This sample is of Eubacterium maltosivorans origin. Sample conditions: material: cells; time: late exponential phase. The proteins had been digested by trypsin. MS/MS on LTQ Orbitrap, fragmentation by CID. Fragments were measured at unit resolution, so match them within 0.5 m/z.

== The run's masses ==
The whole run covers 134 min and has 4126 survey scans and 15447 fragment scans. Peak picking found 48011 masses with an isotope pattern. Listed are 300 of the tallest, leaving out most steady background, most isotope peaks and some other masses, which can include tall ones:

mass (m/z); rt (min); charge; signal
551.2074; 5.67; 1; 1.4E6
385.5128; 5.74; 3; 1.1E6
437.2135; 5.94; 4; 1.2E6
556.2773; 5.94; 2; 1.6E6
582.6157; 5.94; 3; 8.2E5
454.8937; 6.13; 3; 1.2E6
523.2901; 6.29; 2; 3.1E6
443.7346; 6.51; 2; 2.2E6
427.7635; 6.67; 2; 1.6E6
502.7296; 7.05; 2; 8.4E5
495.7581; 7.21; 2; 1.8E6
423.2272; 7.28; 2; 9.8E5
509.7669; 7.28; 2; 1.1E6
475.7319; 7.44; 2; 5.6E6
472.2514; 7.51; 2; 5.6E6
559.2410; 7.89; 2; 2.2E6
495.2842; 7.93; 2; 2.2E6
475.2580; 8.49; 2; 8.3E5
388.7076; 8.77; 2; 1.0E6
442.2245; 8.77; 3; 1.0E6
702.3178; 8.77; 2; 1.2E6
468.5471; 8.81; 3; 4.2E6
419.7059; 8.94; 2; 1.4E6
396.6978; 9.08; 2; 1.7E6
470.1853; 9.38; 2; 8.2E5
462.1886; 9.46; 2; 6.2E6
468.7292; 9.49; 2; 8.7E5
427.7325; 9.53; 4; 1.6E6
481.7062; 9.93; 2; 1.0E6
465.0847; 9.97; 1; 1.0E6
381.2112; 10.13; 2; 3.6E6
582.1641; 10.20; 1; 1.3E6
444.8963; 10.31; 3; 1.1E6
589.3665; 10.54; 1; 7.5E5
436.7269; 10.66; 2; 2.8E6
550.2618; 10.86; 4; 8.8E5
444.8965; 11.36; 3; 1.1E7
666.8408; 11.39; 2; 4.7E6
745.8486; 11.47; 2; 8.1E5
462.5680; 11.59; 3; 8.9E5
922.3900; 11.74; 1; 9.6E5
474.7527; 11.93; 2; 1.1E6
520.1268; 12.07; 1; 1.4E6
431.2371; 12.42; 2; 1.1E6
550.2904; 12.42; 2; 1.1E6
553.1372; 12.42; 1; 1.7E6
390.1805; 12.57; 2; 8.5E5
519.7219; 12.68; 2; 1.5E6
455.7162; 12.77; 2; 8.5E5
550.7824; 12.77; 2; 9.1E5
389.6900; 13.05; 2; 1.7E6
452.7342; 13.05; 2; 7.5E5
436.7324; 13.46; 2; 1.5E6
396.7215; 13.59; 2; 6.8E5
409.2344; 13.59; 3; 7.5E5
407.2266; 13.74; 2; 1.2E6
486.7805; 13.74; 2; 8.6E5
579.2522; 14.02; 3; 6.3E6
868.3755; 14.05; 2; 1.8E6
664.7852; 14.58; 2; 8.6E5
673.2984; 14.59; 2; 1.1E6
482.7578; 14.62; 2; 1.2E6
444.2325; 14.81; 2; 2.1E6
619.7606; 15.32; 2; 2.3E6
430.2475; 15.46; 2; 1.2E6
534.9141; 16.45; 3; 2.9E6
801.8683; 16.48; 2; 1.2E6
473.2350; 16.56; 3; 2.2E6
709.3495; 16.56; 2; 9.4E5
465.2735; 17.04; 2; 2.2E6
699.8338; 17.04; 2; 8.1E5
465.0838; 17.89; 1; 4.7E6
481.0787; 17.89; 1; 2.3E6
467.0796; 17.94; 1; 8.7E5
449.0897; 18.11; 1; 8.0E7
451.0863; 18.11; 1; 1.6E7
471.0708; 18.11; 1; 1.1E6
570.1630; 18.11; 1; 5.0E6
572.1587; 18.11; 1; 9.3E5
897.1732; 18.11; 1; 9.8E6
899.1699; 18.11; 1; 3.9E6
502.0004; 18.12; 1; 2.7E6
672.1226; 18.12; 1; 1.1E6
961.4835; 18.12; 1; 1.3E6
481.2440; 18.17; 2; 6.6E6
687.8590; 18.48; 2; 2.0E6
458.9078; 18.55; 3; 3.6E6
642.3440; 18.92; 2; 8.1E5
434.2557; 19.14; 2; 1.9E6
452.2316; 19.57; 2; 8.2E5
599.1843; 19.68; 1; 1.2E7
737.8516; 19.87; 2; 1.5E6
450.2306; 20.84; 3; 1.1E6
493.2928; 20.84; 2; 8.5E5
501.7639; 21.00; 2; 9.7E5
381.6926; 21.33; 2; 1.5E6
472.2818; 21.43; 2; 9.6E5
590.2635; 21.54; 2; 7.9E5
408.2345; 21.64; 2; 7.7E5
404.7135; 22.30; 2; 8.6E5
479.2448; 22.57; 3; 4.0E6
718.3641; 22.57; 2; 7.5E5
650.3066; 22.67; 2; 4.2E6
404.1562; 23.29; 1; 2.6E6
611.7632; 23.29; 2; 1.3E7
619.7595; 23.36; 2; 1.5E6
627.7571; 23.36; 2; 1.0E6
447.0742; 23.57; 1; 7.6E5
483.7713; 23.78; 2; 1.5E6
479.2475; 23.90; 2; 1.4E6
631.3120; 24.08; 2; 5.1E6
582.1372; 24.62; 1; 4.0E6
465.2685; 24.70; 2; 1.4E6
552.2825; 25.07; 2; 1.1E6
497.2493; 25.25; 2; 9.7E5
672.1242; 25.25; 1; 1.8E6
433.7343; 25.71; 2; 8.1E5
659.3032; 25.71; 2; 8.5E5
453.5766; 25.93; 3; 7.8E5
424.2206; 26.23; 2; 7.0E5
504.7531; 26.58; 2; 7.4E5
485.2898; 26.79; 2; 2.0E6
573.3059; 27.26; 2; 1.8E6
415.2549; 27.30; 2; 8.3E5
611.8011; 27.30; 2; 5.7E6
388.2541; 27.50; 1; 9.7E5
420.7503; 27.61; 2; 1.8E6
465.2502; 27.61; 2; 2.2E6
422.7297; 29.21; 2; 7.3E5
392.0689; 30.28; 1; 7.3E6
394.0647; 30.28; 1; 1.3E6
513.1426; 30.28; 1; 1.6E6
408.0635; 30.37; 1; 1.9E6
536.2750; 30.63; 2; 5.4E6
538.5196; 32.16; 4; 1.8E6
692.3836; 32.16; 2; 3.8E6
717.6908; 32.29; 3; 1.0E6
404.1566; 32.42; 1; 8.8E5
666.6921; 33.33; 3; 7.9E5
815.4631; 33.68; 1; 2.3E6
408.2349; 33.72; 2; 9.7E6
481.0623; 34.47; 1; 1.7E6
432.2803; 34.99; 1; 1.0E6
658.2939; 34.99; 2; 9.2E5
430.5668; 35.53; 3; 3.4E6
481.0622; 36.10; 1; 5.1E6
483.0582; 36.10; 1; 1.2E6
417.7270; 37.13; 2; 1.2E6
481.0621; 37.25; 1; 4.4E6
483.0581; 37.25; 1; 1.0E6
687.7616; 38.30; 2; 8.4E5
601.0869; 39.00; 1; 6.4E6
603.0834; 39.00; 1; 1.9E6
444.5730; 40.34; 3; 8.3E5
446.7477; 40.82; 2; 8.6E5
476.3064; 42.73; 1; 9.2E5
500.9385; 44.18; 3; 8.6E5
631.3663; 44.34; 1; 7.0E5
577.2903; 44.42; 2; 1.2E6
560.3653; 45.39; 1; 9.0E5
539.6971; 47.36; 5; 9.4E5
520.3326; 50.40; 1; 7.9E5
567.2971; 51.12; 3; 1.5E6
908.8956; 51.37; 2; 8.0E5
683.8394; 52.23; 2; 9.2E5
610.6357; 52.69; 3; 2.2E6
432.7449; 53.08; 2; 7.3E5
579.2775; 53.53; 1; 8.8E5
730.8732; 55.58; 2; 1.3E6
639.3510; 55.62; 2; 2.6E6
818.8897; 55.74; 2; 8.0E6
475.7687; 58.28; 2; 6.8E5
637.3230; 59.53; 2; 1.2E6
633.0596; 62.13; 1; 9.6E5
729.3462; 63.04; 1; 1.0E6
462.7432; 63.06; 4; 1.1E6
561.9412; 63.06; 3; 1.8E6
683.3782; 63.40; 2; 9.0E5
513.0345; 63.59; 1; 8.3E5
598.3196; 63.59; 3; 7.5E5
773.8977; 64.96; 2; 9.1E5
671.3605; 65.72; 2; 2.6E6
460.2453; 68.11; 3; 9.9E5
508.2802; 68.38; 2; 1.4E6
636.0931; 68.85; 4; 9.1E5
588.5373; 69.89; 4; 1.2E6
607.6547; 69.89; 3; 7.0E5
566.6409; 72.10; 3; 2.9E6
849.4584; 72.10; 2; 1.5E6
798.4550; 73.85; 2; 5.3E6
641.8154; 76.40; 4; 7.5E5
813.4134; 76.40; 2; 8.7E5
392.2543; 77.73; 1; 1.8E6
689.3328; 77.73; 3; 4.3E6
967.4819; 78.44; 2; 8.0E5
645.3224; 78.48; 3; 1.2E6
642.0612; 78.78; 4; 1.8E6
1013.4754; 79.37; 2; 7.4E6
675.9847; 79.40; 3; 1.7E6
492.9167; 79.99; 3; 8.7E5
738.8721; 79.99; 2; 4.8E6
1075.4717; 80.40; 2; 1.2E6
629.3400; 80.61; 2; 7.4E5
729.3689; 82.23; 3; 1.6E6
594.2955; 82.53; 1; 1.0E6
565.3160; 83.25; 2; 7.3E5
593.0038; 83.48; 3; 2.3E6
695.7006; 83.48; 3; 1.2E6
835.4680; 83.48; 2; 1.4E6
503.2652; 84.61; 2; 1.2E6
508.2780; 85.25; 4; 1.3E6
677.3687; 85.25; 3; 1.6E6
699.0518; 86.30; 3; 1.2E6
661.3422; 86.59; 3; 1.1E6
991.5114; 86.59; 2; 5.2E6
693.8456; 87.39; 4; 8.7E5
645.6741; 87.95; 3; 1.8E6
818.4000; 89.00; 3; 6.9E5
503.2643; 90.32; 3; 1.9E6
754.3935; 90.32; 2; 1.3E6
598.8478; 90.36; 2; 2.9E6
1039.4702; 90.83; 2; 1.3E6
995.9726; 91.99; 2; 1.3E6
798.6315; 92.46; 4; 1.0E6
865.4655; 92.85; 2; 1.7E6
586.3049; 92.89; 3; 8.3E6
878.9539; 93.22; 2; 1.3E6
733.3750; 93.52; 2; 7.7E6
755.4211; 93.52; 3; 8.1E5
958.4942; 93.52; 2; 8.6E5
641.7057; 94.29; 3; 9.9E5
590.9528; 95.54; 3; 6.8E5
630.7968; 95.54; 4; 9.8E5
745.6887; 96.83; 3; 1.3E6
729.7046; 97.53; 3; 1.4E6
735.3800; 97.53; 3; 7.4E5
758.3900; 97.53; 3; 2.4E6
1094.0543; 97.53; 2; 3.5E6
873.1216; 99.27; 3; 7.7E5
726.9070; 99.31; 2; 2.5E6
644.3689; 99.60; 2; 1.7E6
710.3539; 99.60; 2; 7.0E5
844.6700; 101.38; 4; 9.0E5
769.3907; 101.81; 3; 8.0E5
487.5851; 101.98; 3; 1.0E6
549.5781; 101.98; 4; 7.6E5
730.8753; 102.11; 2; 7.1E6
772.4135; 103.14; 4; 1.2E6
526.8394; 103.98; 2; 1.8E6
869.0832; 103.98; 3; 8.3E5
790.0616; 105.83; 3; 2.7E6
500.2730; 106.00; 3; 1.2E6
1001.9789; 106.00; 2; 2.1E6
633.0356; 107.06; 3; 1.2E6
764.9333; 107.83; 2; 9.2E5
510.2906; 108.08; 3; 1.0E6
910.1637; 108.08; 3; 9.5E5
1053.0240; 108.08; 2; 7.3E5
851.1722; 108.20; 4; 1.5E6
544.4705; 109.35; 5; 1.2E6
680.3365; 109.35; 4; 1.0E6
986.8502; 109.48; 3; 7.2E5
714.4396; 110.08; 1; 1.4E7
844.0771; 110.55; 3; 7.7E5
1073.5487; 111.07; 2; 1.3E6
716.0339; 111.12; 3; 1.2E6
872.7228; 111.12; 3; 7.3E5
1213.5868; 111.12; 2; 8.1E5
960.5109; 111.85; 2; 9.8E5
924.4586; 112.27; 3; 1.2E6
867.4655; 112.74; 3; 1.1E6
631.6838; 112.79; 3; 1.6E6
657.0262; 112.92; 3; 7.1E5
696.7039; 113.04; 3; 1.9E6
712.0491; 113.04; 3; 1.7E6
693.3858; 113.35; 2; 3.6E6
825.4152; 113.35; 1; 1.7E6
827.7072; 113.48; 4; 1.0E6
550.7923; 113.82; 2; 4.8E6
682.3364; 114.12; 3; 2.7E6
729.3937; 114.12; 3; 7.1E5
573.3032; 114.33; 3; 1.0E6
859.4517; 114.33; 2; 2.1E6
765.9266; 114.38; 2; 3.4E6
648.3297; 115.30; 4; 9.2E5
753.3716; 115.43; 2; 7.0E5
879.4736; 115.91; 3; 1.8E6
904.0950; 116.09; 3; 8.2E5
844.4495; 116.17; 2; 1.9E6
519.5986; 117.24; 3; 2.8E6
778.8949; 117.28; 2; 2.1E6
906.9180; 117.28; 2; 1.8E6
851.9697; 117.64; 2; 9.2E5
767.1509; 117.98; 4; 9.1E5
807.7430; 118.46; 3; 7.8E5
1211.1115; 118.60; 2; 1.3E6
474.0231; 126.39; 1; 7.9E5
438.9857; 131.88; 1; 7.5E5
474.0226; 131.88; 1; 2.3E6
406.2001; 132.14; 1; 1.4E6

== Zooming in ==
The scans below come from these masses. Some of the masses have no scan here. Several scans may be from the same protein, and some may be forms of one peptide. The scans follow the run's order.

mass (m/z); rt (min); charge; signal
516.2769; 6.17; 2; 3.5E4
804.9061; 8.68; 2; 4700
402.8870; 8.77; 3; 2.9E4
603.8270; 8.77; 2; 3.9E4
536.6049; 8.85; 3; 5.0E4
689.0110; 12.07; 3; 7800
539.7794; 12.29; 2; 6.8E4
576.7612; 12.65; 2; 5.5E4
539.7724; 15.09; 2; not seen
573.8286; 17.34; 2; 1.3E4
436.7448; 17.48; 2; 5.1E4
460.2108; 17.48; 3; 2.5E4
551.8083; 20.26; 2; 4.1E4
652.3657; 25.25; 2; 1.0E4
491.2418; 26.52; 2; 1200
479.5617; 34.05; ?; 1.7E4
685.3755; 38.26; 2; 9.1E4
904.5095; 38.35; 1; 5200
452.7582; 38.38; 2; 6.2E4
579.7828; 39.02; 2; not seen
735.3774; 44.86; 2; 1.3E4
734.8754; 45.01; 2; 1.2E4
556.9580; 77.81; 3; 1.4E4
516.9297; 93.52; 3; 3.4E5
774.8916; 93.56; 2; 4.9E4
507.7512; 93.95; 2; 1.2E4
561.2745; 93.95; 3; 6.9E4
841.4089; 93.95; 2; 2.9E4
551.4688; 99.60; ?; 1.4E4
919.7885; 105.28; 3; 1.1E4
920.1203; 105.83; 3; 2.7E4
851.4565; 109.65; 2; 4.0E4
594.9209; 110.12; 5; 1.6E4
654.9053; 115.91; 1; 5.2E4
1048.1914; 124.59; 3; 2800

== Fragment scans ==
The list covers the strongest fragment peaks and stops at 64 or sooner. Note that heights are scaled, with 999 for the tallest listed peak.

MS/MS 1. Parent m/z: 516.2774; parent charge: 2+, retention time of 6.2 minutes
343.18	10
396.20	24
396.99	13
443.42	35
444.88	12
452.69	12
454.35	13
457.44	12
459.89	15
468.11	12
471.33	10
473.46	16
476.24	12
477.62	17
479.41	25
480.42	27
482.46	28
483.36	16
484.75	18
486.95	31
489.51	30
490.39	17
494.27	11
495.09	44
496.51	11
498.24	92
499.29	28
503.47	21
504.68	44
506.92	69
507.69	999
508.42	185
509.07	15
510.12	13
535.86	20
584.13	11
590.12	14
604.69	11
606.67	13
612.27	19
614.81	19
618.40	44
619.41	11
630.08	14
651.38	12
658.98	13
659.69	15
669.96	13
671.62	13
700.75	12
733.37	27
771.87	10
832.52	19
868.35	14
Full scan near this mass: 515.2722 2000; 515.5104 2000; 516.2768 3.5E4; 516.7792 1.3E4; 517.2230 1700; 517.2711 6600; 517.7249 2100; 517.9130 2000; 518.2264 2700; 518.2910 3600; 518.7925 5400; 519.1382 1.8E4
Ranked matches:
1. QAVDDTVRK 0.99
Protein: Phospholipase C/D domain-containing protein (CPZ25_012390, A0A4V1GM53)
Ions assigned: 503.47 [y4]; 618.40 [y5]; 733.37 [y6]; 396.20 [b4-H2O]; 507.69 [parent-H2O++]; 619.41 [y5 iso1]

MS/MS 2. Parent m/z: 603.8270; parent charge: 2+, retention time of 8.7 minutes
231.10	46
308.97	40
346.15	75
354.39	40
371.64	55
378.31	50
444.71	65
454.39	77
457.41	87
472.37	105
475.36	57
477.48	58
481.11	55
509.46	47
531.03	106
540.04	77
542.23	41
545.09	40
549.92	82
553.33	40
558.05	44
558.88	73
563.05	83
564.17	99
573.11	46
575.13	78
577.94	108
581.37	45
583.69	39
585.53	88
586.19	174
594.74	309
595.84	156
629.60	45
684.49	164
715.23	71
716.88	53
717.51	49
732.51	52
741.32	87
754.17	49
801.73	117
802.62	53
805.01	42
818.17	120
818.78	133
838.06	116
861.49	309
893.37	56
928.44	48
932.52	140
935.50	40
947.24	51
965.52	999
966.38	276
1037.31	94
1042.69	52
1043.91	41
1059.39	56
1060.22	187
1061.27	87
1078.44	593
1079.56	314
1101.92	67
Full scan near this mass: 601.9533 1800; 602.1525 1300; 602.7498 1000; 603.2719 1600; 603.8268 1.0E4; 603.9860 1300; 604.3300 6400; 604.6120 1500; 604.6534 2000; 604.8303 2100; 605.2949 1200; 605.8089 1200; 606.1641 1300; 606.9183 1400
Ranked matches:
1. KIFTNQEAQK 0.99
Protein: ATP-dependent protease ATPase subunit HslU (CPZ25_004790, A0A2A5TG64)
Ions assigned: 346.15 [y3]; 475.36 [y4]; 717.51 [y6]; 965.52 [y8]; 1078.44 [y9]; 732.51 [b6]; 861.49 [b7]; 932.52 [b8]; 457.41 [y4-H2O]; 472.37 [b4-H2O]; 1042.69 [b9-H2O]; 531.03 [b9++ or y9-H2O++]; 586.19 [b5-H2O or y5-NH3]; 594.74 [parent-H2O++]; 966.38 [y8 iso1]; 1079.56 [y9 iso1]

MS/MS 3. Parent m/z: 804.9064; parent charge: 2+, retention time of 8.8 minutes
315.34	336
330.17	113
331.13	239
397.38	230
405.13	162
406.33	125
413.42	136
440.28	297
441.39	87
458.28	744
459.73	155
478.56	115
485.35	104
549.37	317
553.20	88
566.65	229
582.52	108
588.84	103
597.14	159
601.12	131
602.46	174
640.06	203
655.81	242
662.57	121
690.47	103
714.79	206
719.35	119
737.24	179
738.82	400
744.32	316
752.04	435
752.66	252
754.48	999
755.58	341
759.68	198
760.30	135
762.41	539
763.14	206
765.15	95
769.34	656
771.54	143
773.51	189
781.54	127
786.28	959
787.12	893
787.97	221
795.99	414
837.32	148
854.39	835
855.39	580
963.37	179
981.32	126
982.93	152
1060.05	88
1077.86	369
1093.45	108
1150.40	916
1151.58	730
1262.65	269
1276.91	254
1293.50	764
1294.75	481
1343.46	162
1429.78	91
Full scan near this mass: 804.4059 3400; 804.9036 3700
Ranked matches:
1. SNKQPAQPETPDPAK isolated at M+1 0.75
Protein: ATP-dependent protease ATPase subunit HslU (CPZ25_004790, A0A2A5TG64), if the peptide is right
Ions assigned: 315.34 [y3]; 854.39 [y8]; 1150.40 [y11]; 640.06 [y12++]; 330.17 [b3]; 458.28 [b4]; 754.48 [b7]; 1293.50 [b12]; 837.32 [y8-NH3]; 440.28 [b4-H2O]; 737.24 [b7-NH3]; 963.37 [b9-NH3]; 441.39 [b4-H2O iso1]; 755.58 [b7 iso1]; 855.39 [y8 iso1]; 1151.58 [y11 iso1]

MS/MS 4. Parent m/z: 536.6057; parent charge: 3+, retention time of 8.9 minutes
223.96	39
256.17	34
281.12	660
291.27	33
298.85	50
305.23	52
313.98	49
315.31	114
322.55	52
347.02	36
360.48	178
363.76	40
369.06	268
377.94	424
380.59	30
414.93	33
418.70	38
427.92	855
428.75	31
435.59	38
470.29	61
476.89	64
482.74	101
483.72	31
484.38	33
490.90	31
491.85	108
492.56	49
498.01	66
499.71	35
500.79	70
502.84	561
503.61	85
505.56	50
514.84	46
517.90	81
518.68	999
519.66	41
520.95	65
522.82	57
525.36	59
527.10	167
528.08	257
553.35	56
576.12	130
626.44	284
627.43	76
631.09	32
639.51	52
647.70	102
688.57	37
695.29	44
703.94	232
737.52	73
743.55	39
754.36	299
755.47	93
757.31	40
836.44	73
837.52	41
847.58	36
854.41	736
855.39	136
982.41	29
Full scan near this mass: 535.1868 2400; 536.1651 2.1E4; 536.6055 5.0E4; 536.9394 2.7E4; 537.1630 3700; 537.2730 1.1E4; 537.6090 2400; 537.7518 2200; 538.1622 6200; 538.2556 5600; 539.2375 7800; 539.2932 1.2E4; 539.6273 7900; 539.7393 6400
Ranked matches:
1. SNKQPAQPETPDPAK 0.99
Protein: ATP-dependent protease ATPase subunit HslU (CPZ25_004790, A0A2A5TG64)
Ions assigned: 315.31 [y3]; 757.31 [y7]; 854.41 [y8]; 427.92 [y8++]; 982.41 [y9]; 491.85 [y9++]; 576.12 [y11++]; 703.94 [y13++]; 626.44 [b6]; 754.36 [b7]; 377.94 [b7++]; 490.90 [b9++]; 647.70 [b12++]; 369.06 [b7-H2O++ or b7-NH3++]; 527.10 [y5 or y10++]; 627.43 [b6 iso1]; 755.47 [b7 iso1]; 855.39 [y8 iso1]

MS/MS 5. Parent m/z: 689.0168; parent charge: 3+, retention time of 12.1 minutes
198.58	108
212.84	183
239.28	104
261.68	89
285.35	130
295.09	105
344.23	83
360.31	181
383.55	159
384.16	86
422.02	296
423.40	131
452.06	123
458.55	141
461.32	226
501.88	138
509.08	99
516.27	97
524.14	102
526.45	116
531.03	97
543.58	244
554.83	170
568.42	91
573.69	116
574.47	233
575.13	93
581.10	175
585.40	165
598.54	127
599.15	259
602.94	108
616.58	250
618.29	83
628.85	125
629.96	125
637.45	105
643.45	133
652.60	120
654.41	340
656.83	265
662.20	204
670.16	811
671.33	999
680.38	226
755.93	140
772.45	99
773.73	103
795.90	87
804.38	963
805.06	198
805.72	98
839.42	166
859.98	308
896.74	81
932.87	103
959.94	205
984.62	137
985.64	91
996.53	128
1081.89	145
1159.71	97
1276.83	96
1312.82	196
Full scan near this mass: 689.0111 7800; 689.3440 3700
Compared with scan 4, this peptide measures about 457.23 Da heavier. Shifted by that mass, divided by the ion's charge: scan 4's y3 to 772.45 (y7 here), y11++ to 804.38 (y15++ here), y13++ to 932.87 (y17++ here).
Ranked matches:
1. SNKQPAQPETPDPAKEAEK 0.50
Protein: ATP-dependent protease ATPase subunit HslU (CPZ25_004790, A0A2A5TG64), if the peptide is right
Ions assigned: 772.45 [y7]; 984.62 [y9]; 543.58 [y10++]; 755.93 [y14++]; 804.38 [y15++]; 932.87 [y17++]; 859.98 [b16++]; 959.94 [b18++]; 985.64 [y9 iso1]

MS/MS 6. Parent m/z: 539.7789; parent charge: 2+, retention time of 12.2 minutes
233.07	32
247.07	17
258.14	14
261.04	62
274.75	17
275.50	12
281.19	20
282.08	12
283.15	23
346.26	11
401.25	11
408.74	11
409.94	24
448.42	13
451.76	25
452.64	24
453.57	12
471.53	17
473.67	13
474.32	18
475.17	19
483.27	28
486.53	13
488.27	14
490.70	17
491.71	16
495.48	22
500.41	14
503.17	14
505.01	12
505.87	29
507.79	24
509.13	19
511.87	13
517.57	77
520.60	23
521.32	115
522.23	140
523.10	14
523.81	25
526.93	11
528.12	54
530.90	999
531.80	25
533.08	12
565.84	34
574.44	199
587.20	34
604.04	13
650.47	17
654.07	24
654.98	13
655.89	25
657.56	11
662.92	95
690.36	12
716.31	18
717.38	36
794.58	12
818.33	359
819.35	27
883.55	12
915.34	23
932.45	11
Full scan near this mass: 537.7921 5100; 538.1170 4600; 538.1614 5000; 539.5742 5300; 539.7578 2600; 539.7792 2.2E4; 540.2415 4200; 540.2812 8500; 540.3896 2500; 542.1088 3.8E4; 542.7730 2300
Ranked matches:
1. IFTNQEAQK 0.99
Protein: ATP-dependent protease ATPase subunit HslU (CPZ25_004790, A0A2A5TG64)
Ions assigned: 717.38 [y6]; 818.33 [y7]; 409.94 [y7++]; 483.27 [y8++]; 261.04 [b2]; 587.20 [b5-NH3]; 915.34 [b8-NH3]; 233.07 [a2]; 530.90 [parent-H2O++]; 819.35 [y7 iso1]

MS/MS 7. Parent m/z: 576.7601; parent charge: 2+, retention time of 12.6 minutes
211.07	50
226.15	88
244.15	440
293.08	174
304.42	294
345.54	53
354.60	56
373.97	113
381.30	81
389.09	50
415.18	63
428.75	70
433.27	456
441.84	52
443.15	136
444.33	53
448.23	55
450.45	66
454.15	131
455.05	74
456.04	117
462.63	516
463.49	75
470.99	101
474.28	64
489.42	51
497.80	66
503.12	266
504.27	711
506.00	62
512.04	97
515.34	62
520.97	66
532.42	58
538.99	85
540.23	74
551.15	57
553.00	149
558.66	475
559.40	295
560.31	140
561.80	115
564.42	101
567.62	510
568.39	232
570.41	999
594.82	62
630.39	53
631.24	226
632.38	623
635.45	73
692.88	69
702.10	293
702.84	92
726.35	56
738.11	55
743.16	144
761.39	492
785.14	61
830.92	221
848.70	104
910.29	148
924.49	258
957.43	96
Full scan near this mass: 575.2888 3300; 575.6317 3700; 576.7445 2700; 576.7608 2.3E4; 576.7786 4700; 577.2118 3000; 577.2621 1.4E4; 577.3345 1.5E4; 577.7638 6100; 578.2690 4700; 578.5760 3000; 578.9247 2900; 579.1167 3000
Ranked matches:
1. EVYEQAEER 0.98
Protein: ATP-dependent protease ATPase subunit HslU (CPZ25_004790, A0A2A5TG64)
Ions assigned: 433.27 [y3]; 504.27 [y4]; 632.38 [y5]; 761.39 [y6]; 381.30 [y6++]; 924.49 [y7]; 462.63 [y7++]; 415.18 [y3-H2O]; 631.24 [b5-H2O]; 567.62 [parent-H2O++]

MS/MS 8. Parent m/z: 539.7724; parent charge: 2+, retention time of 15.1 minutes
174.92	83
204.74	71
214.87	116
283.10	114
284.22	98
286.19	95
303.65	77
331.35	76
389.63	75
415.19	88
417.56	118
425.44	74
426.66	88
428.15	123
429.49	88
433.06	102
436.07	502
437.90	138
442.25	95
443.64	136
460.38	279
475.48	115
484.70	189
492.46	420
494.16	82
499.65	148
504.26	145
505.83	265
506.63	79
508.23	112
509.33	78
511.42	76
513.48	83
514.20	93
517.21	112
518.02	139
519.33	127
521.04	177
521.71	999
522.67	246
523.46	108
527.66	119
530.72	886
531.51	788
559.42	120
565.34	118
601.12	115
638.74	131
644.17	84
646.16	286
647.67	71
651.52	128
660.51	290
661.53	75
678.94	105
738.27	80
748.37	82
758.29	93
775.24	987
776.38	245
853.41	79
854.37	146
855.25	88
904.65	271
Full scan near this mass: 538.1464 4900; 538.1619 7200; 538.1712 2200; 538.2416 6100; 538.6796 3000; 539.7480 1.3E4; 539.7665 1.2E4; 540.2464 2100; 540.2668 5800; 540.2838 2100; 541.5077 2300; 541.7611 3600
Ranked matches:
1. SSREIAEMR 0.35
Protein: GHKL domain-containing protein (CPZ25_014650, A0A4P9CAC7), if the peptide is right
Ions assigned: 748.37 [y6]; 331.35 [b3]; 460.38 [b4]; 442.25 [b4-H2O]; 904.65 [y7 or b8]; 530.72 [parent-H2O++]

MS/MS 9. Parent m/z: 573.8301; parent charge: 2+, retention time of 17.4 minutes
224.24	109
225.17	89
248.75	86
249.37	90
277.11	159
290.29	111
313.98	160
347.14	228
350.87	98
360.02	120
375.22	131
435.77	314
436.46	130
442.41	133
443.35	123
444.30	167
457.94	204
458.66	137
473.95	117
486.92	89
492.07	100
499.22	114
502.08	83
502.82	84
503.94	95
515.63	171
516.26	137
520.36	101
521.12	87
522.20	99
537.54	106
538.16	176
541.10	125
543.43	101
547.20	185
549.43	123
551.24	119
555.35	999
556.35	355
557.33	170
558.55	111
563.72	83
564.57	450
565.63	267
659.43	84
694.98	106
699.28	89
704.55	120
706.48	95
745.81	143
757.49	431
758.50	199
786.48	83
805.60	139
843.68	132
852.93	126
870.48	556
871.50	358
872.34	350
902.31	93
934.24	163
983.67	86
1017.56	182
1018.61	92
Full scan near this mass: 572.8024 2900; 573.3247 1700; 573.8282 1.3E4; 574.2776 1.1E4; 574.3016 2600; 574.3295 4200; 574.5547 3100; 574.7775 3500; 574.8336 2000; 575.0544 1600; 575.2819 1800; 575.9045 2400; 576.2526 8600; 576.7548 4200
Ranked matches:
1. YIIGQEPAKK 0.99
Protein: ATP-dependent protease ATPase subunit HslU (CPZ25_004790, A0A2A5TG64)
Ions assigned: 350.87 [y6++]; 757.49 [y7]; 870.48 [y8]; 435.77 [y8++]; 983.67 [y9]; 277.11 [b2]; 564.57 [parent-H2O++]; 758.50 [y7 iso1]; 871.50 [y8 iso1]

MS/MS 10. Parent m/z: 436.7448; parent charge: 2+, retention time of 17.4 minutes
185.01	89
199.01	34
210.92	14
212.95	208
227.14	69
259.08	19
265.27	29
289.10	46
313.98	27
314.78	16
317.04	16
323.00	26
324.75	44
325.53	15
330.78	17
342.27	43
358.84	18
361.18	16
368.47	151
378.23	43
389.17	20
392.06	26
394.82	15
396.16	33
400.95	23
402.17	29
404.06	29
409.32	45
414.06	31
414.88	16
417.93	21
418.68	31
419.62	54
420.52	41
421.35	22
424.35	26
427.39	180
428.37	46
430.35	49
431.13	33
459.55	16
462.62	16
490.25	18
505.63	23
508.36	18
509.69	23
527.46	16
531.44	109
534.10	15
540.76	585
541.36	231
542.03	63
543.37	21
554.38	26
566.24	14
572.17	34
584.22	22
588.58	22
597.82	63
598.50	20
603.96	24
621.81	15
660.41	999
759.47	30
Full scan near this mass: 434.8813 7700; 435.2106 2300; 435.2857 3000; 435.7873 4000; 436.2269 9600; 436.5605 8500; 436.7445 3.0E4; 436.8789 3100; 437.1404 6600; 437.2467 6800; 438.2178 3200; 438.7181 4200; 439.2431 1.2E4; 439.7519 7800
Ranked matches:
1. IVEELNR 0.98
Protein: ATP-dependent protease ATPase subunit HslU (CPZ25_004790, A0A2A5TG64)
Ions assigned: 289.10 [y2]; 402.17 [y3]; 531.44 [y4]; 660.41 [y5]; 759.47 [y6]; 212.95 [b2]; 342.27 [b3]; 185.01 [a2]

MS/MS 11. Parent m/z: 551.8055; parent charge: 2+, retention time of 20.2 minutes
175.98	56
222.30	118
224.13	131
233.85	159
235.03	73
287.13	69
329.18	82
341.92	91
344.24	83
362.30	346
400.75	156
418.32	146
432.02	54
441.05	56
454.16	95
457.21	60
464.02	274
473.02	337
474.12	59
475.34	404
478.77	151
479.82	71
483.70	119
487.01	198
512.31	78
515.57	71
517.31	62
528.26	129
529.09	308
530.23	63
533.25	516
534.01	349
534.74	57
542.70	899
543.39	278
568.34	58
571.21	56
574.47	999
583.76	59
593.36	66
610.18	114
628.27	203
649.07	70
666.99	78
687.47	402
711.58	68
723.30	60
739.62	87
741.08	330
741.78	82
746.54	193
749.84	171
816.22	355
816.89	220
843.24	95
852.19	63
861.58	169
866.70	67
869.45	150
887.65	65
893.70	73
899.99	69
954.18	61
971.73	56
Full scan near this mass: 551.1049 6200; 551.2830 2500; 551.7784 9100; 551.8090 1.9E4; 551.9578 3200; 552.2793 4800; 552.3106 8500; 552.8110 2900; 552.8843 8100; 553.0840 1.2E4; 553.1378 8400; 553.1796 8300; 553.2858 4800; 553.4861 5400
Ranked matches:
1. TGQEIVIQSK 0.99
Protein: ABC transporter permease (CPZ25_008140, A0A4P9C786)
Ions assigned: 362.30 [y3]; 475.34 [y4]; 574.47 [y5]; 687.47 [y6]; 816.22 [y7]; 473.02 [y8++]; 287.13 [b3]; 529.09 [b5]; 628.27 [b6]; 869.45 [b8]; 457.21 [y4-H2O]; 512.31 [b5-NH3]; 610.18 [b6-H2O]; 723.30 [b7-H2O]; 344.24 [y6++ or y3-H2O]; 542.70 [parent-H2O++]; 530.23 [b5 iso1]

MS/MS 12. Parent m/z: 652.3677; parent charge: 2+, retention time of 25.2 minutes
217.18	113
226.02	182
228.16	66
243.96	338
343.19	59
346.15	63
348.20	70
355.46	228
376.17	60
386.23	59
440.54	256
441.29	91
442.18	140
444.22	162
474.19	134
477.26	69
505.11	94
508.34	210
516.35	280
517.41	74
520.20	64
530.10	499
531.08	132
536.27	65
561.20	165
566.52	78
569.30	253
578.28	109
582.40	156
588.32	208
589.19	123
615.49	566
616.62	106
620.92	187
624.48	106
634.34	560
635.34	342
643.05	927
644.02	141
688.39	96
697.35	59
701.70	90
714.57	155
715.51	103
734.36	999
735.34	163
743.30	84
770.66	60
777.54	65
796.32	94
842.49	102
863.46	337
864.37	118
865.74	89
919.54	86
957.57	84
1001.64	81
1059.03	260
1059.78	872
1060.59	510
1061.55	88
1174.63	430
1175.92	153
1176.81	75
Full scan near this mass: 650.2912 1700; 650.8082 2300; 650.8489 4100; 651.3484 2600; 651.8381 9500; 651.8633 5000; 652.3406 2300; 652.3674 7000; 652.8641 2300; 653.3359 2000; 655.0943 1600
Ranked matches:
1. MITDKVVVQNR isolated at M+1 0.99
Protein: HPr family phosphocarrier protein (CPZ25_001015, A0A4P9CF37)
Ions assigned: 516.35 [y4]; 615.49 [y5]; 714.57 [y6]; 842.49 [y7]; 957.57 [y8]; 530.10 [y9++]; 346.15 [b3]; 688.39 [b6]; 228.16 [b2-NH3]; 770.66 [b7-NH3]; 217.18 [a2]; 643.05 [parent-H2O++]; 517.41 [y4 iso1]; 616.62 [y5 iso1]

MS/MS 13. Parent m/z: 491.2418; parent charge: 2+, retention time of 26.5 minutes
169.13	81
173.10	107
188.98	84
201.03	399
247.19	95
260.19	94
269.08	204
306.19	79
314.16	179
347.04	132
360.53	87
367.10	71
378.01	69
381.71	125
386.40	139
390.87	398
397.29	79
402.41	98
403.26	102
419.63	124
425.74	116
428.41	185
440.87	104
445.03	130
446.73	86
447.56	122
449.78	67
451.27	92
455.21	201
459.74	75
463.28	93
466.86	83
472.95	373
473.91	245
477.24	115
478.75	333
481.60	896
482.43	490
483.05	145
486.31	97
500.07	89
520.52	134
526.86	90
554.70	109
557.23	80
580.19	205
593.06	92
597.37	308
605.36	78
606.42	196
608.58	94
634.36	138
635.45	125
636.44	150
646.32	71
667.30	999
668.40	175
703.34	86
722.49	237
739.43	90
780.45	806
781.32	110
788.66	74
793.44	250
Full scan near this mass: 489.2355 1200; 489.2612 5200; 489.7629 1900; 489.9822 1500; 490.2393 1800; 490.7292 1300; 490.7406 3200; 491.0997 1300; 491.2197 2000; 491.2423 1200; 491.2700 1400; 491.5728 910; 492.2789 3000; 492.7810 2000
Ranked matches:
1. SLLSEEM[Oxidation]R isolated at M+1 0.99
Protein: ATP-dependent protease ATPase subunit HslU (CPZ25_004790, A0A2A5TG64)
Ions assigned: 451.27 [y3]; 580.19 [y4]; 667.30 [y5]; 780.45 [y6]; 390.87 [y6++]; 201.03 [b2]; 314.16 [b3]; 173.10 [a2]; 481.60 [parent-H2O++]; 668.40 [y5 iso1]; 781.32 [y6 iso1]

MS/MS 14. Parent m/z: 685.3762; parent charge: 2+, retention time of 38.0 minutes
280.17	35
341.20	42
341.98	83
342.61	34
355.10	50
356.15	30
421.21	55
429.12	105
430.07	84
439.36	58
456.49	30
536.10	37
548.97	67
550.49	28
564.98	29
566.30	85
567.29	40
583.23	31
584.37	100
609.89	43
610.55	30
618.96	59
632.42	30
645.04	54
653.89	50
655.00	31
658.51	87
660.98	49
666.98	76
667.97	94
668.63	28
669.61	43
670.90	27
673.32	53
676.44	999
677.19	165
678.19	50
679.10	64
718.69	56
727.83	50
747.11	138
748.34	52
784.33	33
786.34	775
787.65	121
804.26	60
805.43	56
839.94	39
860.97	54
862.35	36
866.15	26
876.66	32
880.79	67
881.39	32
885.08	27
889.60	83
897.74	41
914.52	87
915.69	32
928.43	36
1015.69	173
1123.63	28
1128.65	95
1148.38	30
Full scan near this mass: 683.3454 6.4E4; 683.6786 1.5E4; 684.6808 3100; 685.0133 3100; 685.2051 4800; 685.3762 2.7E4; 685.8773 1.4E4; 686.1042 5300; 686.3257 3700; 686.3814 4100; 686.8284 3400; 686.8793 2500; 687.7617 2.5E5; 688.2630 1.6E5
Ranked matches:
1. QILTQPENSAIR 0.90
Protein: ATP-dependent protease ATPase subunit HslU (CPZ25_004790, A0A2A5TG64)
Ions assigned: 786.34 [y7]; 914.52 [y8]; 1015.69 [y9]; 1128.65 [y10]; 584.37 [b5]; 439.36 [b4-NH3]; 566.30 [b5-H2O]; 676.44 [parent-H2O++]; 915.69 [y8 iso1]

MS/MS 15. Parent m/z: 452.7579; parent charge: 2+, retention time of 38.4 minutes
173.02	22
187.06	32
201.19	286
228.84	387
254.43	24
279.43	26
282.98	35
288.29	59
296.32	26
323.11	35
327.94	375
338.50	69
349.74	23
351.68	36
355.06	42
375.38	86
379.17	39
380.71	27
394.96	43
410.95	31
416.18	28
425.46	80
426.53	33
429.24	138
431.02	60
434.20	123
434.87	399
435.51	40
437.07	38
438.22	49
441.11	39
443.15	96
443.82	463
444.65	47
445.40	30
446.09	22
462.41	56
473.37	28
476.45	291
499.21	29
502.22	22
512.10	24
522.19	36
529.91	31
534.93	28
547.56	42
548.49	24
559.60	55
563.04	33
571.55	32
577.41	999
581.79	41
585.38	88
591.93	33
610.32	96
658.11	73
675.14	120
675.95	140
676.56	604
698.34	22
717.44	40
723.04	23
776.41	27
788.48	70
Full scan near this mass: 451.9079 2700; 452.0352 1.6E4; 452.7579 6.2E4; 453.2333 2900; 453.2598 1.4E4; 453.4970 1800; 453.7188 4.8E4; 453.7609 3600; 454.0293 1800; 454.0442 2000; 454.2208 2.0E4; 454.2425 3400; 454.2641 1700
Ranked matches:
1. DLVTTSIR 0.99
Protein: ATP-dependent protease ATPase subunit HslU (CPZ25_004790, A0A2A5TG64)
Ions assigned: 288.29 [y2]; 375.38 [y3]; 476.45 [y4]; 577.41 [y5]; 676.56 [y6]; 429.24 [b4]; 201.19 [a2]; 443.82 [parent-H2O++]

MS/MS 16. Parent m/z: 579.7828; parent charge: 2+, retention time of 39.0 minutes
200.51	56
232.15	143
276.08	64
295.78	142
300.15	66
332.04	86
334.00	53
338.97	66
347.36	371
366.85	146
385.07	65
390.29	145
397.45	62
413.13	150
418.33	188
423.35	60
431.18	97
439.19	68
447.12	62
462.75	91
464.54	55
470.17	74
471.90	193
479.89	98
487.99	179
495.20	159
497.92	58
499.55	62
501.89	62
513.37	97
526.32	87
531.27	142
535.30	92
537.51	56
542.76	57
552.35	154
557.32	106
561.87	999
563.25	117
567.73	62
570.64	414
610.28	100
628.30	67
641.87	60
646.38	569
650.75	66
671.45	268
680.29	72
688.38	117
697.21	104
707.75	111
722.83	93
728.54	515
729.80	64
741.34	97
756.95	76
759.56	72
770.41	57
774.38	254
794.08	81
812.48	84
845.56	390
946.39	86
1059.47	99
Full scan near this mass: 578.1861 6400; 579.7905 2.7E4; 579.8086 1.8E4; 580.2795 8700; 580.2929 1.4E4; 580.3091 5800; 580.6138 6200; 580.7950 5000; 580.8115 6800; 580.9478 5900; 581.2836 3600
Ranked matches:
1. EAIAQDLADGR 0.90
Protein: ATP-dependent protease ATPase subunit HslU (CPZ25_004790, A0A2A5TG64)
Ions assigned: 232.15 [y2]; 347.36 [y3]; 418.33 [y4]; 531.27 [y5]; 646.38 [y6]; 774.38 [y7]; 845.56 [y8]; 423.35 [y8++]; 479.89 [y9++]; 385.07 [b4]; 513.37 [b5]; 741.34 [b7]; 812.48 [b8]; 495.20 [b5-H2O]; 610.28 [b6-H2O]; 570.64 [parent-H2O++]

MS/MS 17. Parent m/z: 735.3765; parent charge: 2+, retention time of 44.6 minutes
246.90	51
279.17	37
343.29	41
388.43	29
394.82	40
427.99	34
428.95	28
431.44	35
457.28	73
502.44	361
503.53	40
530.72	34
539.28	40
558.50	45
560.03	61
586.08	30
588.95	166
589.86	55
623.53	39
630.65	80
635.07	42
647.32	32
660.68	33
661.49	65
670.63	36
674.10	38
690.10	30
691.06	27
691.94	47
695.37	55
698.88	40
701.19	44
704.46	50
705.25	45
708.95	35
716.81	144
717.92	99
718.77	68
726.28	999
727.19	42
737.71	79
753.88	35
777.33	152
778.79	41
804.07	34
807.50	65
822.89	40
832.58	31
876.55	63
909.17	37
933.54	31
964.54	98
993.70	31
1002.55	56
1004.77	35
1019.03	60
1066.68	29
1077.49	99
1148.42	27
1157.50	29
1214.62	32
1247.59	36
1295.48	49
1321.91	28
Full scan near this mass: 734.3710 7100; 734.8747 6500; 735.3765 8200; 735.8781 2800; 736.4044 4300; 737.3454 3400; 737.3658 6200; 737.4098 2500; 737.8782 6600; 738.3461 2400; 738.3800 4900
Ranked matches:
1. EYVNSVFKPTER isolated at M+1 0.99
Protein: ATP-dependent protease ATPase subunit HslU (CPZ25_004790, A0A2A5TG64)
Ions assigned: 502.44 [y4]; 630.65 [y5]; 777.33 [y6]; 876.55 [y7]; 1077.49 [y9]; 588.95 [y10++]; 726.28 [parent-H2O++]; 503.53 [y4 iso1]

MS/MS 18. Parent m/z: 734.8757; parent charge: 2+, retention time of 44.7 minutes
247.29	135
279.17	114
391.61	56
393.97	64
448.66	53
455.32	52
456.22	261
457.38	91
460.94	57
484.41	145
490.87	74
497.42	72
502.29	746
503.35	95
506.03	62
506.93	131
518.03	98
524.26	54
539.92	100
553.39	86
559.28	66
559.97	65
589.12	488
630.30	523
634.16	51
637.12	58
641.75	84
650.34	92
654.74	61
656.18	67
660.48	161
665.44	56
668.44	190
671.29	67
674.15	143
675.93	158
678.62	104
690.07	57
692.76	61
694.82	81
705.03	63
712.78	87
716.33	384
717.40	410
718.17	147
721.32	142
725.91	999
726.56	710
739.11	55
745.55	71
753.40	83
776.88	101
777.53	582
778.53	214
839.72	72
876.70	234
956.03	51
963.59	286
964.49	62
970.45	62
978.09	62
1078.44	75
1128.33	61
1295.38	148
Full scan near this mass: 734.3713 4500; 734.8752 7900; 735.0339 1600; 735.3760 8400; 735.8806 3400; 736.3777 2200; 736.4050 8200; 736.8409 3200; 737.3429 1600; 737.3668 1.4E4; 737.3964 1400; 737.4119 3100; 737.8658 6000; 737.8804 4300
Ranked matches:
1. EYVNSVFKPTER 0.99
Protein: ATP-dependent protease ATPase subunit HslU (CPZ25_004790, A0A2A5TG64)
Ions assigned: 502.29 [y4]; 630.30 [y5]; 777.53 [y6]; 876.70 [y7]; 963.59 [y8]; 589.12 [y10++]; 484.41 [b8++ or y4-H2O]; 725.91 [parent-H2O++]; 503.35 [y4 iso1]; 778.53 [y6 iso1]; 964.49 [y8 iso1]

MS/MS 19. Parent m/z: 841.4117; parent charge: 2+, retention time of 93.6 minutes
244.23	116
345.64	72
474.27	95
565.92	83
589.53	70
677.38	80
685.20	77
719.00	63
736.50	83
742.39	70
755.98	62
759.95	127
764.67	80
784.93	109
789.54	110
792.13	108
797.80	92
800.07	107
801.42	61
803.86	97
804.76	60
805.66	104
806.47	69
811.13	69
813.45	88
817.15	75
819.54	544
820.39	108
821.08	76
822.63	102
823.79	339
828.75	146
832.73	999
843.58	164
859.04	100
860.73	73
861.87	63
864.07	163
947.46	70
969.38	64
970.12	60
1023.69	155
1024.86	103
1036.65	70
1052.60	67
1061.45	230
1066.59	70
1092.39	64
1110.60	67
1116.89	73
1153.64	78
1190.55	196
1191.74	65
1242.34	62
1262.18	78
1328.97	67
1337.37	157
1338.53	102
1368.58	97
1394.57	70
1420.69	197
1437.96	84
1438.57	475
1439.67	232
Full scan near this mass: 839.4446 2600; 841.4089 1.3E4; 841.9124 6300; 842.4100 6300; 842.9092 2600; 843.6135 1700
Ranked matches:
1. SLLSEEMRDEFTPK 0.99
Protein: ATP-dependent protease ATPase subunit HslU (CPZ25_004790, A0A2A5TG64)
Ions assigned: 244.23 [y2]; 736.50 [y6]; 1023.69 [y8]; 1368.58 [y11]; 797.80 [y13++]; 1061.45 [b9]; 1190.55 [b10]; 1337.37 [b11]; 1438.57 [b12]; 474.27 [y4-H2O]; 1420.69 [b12-H2O]; 832.73 [parent-H2O++]; 1024.86 [y8 iso1]; 1191.74 [b10 iso1]; 1338.53 [b11 iso1]; 1439.67 [b12 iso1]

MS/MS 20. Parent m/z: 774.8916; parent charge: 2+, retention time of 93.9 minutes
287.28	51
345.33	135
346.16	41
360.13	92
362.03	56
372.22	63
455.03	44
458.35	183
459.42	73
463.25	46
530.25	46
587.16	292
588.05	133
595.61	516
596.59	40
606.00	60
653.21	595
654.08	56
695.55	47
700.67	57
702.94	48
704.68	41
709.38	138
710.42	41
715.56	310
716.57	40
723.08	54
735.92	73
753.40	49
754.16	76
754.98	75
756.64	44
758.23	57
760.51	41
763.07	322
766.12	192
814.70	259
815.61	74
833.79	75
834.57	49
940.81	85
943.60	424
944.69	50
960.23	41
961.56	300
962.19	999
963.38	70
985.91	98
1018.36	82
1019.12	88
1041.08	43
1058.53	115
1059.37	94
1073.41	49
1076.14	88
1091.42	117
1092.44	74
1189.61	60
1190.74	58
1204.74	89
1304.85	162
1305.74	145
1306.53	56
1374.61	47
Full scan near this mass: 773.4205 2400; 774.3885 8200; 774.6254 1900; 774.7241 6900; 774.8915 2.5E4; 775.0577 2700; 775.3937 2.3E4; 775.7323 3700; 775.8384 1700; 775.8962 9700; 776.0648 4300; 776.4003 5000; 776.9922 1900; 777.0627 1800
Ranked matches:
1. MIDMDEVKEIGLR 0.99
Protein: ATP-dependent protease ATPase subunit HslU (CPZ25_004790, A0A2A5TG64)
Ions assigned: 345.33 [y3]; 458.35 [y4]; 587.16 [y5]; 715.56 [y6]; 814.70 [y7]; 943.60 [y8]; 1058.53 [y9]; 1189.61 [y10]; 595.61 [y10++]; 1304.85 [y11]; 653.21 [y11++]; 709.38 [y12++]; 360.13 [b3]; 962.19 [b8]; 1091.42 [b9]; 1204.74 [b10]; 1374.61 [b12]; 1073.41 [b9-H2O]; 463.25 [a4]; 766.12 [parent-H2O++]; 459.42 [y4 iso1]; 588.05 [y5 iso1]; 716.57 [y6 iso1]; 815.61 [y7 iso1]; 944.69 [y8 iso1]; 963.38 [b8 iso1]; 1059.37 [y9 iso1]; 1092.44 [b9 iso1]; 1305.74 [y11 iso1]

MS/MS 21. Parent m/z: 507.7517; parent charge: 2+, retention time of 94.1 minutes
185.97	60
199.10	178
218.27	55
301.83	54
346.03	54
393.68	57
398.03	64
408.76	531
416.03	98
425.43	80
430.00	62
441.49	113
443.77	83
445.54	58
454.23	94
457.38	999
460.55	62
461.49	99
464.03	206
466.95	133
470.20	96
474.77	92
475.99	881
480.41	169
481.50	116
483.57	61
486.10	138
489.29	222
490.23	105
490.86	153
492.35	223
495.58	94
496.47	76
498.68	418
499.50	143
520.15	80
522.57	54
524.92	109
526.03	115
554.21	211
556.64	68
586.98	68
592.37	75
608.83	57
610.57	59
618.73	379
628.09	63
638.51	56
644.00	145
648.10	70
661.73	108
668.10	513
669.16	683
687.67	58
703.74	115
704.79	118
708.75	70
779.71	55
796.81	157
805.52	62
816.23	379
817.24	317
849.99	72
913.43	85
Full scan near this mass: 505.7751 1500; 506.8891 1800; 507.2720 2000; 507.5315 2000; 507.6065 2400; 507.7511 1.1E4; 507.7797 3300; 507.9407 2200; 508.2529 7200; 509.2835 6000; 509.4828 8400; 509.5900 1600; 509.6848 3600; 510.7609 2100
Ranked matches:
1. TPFDIFM[Oxidation]K 0.98
Protein: ATP-dependent protease ATPase subunit HslU (CPZ25_004790, A0A2A5TG64)
Ions assigned: 554.21 [y4]; 669.16 [y5]; 816.23 [y6]; 408.76 [y6++]; 913.43 [y7]; 457.38 [y7++]; 199.10 [b2]; 346.03 [b3]; 498.68 [parent-H2O++]

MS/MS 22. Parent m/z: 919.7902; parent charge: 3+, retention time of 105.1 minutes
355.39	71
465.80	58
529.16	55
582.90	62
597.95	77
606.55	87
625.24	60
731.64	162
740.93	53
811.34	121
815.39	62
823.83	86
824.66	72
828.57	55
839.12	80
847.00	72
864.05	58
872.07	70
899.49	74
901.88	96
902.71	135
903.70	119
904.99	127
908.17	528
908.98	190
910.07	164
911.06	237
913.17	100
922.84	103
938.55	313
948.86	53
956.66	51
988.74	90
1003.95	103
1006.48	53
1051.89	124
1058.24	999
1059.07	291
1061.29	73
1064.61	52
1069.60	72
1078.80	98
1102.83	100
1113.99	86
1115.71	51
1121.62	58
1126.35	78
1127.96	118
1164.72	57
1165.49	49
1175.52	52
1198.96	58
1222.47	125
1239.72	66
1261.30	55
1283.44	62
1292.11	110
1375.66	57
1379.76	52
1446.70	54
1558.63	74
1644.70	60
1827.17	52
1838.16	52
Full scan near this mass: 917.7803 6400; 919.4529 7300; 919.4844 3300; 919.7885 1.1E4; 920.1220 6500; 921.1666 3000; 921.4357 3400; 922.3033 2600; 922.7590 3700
Ranked matches:
1. EALN[Deamidated]TLPEHSAMNAIILNHYDAYR 0.25
2. EALNTLPEHSAMN[Deamidated]AIILNHYDAYR 0.20
3. EALNTLPEHSAMNAIILNHYDAYR isolated at M+1 0.15
Protein: Phospholipase C/D domain-containing protein (CPZ25_012390, A0A4V1GM53), if the peptide is right
Ions assigned for the leading candidate: 938.55 [y7]; 1058.24 [y18++]; 1222.47 [y21++]; 1006.48 [b9]; 740.93 [b14++]; 1292.11 [b23++]; 823.83 [y14-H2O++]; 625.24 [b6-H2O]; 731.64 [y12++ or b14-H2O++]; 901.88 [b17-H2O++ or b17-NH3++]

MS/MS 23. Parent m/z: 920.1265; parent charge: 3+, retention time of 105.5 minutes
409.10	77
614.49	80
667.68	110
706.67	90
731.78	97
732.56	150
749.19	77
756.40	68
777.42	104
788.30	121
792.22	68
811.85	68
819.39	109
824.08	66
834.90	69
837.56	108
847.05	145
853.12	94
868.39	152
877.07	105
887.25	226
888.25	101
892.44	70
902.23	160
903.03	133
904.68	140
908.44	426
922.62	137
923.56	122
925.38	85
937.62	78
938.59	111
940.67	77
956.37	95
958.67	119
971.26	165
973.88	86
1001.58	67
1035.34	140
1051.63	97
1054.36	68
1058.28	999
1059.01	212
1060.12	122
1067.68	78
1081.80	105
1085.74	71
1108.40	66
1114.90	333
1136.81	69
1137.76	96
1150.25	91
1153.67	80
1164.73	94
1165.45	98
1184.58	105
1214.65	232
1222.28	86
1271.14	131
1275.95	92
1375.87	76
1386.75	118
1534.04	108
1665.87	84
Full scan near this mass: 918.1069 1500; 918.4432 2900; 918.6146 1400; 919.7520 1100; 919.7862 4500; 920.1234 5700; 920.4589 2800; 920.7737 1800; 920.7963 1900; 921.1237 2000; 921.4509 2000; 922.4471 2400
Ranked matches:
1. EALNTLPEHSAMNAIILNHYDAYR isolated at M+2 0.60
2. EALNTLPEHSAMN[Deamidated]AIILNHYDAYR isolated at M+1 0.30
Protein: Phospholipase C/D domain-containing protein (CPZ25_012390, A0A4V1GM53)
Ions assigned for the leading candidate: 409.10 [y3]; 938.59 [y7]; 1051.63 [y8]; 1164.73 [y9]; 1058.28 [y18++]; 1114.90 [y19++]; 1222.28 [y21++]; 868.39 [b8]; 1035.34 [b19++]; 614.49 [a6]; 777.42 [y20+++ or b21-H2O+++]; 853.12 [y22+++ or b16++]; 1165.45 [y20++ or b21-H2O++]

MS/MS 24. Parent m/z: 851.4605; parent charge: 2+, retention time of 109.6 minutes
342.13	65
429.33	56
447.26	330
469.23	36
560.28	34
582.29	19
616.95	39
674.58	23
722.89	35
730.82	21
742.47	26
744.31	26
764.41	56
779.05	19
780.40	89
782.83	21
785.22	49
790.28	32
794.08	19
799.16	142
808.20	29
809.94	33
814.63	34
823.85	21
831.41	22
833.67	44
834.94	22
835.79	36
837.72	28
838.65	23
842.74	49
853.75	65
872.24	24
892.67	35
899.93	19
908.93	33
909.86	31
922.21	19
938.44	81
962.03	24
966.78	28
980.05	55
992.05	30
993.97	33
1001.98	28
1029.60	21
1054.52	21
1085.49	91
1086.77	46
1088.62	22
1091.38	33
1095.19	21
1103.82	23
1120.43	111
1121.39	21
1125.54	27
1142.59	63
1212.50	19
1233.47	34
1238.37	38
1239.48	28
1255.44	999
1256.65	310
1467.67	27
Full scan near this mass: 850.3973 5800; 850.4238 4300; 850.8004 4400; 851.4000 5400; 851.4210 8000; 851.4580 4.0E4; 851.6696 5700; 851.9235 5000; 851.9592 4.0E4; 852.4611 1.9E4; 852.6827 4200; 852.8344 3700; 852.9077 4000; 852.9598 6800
Ranked matches:
1. LIELINNKFGLPDES 0.99
Protein: HPr family phosphocarrier protein (CPZ25_001015, A0A4P9CF37)
Ions assigned: 447.26 [y4]; 560.28 [y5]; 764.41 [y7]; 1120.43 [y10]; 1233.47 [y11]; 469.23 [b4]; 582.29 [b5]; 938.44 [b8]; 1085.49 [b9]; 1142.59 [b10]; 1255.44 [b11]; 1467.67 [b13]; 799.16 [b14++]; 1125.54 [b10-NH3]; 1121.39 [y10 iso1]

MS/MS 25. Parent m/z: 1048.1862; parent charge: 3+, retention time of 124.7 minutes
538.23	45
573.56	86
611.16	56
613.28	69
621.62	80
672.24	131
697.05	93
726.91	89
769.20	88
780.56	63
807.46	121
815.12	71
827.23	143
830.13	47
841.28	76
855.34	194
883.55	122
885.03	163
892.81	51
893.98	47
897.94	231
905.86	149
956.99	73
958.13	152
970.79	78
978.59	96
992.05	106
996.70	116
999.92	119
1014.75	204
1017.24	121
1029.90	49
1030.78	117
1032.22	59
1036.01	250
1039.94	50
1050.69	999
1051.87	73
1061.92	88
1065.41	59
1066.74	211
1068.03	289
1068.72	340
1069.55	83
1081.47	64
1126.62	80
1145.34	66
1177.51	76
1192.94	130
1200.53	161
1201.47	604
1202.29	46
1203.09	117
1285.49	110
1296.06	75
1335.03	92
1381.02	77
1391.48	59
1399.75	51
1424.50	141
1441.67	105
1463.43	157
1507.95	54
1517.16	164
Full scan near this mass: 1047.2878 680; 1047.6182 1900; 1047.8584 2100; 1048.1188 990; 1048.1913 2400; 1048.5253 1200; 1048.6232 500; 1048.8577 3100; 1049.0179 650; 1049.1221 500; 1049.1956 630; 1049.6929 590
Ranked matches:
1. EAEQNGIIFIDEIDKIIGN[Deamidated]GNNNGPDVSR 0.40
2. EAEQNGIIFIDEIDKIIGNGNNN[Deamidated]GPDVSR 0.30
3. EAEQNGIIFIDEIDKIIGNGN[Deamidated]NNGPDVSR 0.05
4. EAEQNGIIFIDEIDKIIGNGNN[Deamidated]NGPDVSR 0.05
Protein: ATP-dependent protease ATPase subunit HslU (CPZ25_004790, A0A2A5TG64), if the peptide is right
Ions assigned for the leading candidate: 1201.47 [y12]; 956.99 [y18++]; 1014.75 [y19++]; 855.34 [b8]; 999.92 [b18++]; 1200.53 [b22++]; 1285.49 [b24++]; 1441.67 [b27++]; 613.28 [y6-NH3]; 841.28 [y8-NH3]; 1126.62 [y11-H2O]; 883.55 [y17-H2O++]; 611.16 [b6-H2O]; 1202.29 [y12 iso1]

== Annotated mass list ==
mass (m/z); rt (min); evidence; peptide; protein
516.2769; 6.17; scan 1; QAVDDTVRK; Phospholipase C/D domain-containing protein (A0A4V1GM53)
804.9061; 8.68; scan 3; SNKQPAQPETPDPAK isolated at M+1 (uncertain); ATP-dependent protease ATPase subunit HslU (A0A2A5TG64), if the peptide is right
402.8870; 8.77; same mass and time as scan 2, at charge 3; KIFTNQEAQK; ATP-dependent protease ATPase subunit HslU (A0A2A5TG64)
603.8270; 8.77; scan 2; KIFTNQEAQK; ATP-dependent protease ATPase subunit HslU (A0A2A5TG64)
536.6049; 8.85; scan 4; SNKQPAQPETPDPAK; ATP-dependent protease ATPase subunit HslU (A0A2A5TG64)
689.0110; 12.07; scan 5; SNKQPAQPETPDPAKEAEK (uncertain); ATP-dependent protease ATPase subunit HslU (A0A2A5TG64), if the peptide is right
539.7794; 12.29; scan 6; IFTNQEAQK; ATP-dependent protease ATPase subunit HslU (A0A2A5TG64)
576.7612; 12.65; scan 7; EVYEQAEER; ATP-dependent protease ATPase subunit HslU (A0A2A5TG64)
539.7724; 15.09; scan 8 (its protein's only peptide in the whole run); SSREIAEMR (only a guess); GHKL domain-containing protein (A0A4P9CAC7), if the peptide is right (rests on one peptide)
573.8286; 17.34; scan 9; YIIGQEPAKK; ATP-dependent protease ATPase subunit HslU (A0A2A5TG64)
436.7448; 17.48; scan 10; IVEELNR; ATP-dependent protease ATPase subunit HslU (A0A2A5TG64)
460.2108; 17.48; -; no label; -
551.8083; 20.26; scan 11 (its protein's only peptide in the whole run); TGQEIVIQSK; ABC transporter permease (A0A4P9C786) (rests on one peptide)
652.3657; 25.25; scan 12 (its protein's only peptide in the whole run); MITDKVVVQNR isolated at M+1; HPr family phosphocarrier protein (A0A4P9CF37) (rests on one peptide)
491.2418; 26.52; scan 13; SLLSEEM[Oxidation]R isolated at M+1; ATP-dependent protease ATPase subunit HslU (A0A2A5TG64)
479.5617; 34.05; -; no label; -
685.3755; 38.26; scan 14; QILTQPENSAIR; ATP-dependent protease ATPase subunit HslU (A0A2A5TG64)
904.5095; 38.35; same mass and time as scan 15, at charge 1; DLVTTSIR; ATP-dependent protease ATPase subunit HslU (A0A2A5TG64)
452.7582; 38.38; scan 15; DLVTTSIR; ATP-dependent protease ATPase subunit HslU (A0A2A5TG64)
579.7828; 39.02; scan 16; EAIAQDLADGR; ATP-dependent protease ATPase subunit HslU (A0A2A5TG64)
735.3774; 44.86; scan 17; EYVNSVFKPTER isolated at M+1; ATP-dependent protease ATPase subunit HslU (A0A2A5TG64)
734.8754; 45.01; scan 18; EYVNSVFKPTER; ATP-dependent protease ATPase subunit HslU (A0A2A5TG64)
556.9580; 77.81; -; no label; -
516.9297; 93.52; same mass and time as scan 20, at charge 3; MIDMDEVKEIGLR; ATP-dependent protease ATPase subunit HslU (A0A2A5TG64)
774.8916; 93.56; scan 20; MIDMDEVKEIGLR; ATP-dependent protease ATPase subunit HslU (A0A2A5TG64)
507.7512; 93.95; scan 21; TPFDIFM[Oxidation]K; ATP-dependent protease ATPase subunit HslU (A0A2A5TG64)
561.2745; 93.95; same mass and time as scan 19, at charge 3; SLLSEEMRDEFTPK; ATP-dependent protease ATPase subunit HslU (A0A2A5TG64)
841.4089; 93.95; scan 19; SLLSEEMRDEFTPK; ATP-dependent protease ATPase subunit HslU (A0A2A5TG64)
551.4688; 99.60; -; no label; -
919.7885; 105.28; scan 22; EALN[Deamidated]TLPEHSAMNAIILNHYDAYR (only a guess); Phospholipase C/D domain-containing protein (A0A4V1GM53), if the peptide is right
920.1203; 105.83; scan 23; EALNTLPEHSAMNAIILNHYDAYR isolated at M+2 (uncertain); Phospholipase C/D domain-containing protein (A0A4V1GM53)
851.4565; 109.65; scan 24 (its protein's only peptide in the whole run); LIELINNKFGLPDES; HPr family phosphocarrier protein (A0A4P9CF37) (rests on one peptide)
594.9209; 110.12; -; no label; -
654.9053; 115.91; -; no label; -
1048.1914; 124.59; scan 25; EAEQNGIIFIDEIDKIIGN[Deamidated]GNNNGPDVSR (only a guess); ATP-dependent protease ATPase subunit HslU (A0A2A5TG64), if the peptide is right

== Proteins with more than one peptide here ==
- Scans 1 and 23: 2 peptides of Phospholipase C/D domain-containing protein (CPZ25_012390, A0A4V1GM53). These scans cover residues 13-36 and 273-281 of its 333 residues. Scan 22 may belong here too.
- Scans 2, 4, 6, 7, 9, 10, 13, 14, 15, 16, 17, 18, 19, 20 and 21: 14 peptides of ATP-dependent protease ATPase subunit HslU (CPZ25_004790, A0A2A5TG64). These scans cover residues 11-27, 40-53, 104-111, 120-128, 149-171, 187-197, 253-275, 372-383 and 453-464 of its 473 residues. Scans 3, 5 and 25 may belong here too.
- Scans 12 and 24: 2 peptides of HPr family phosphocarrier protein (CPZ25_001015, A0A4P9CF37). These scans cover residues 1-11 and 77-91 of its 91 residues.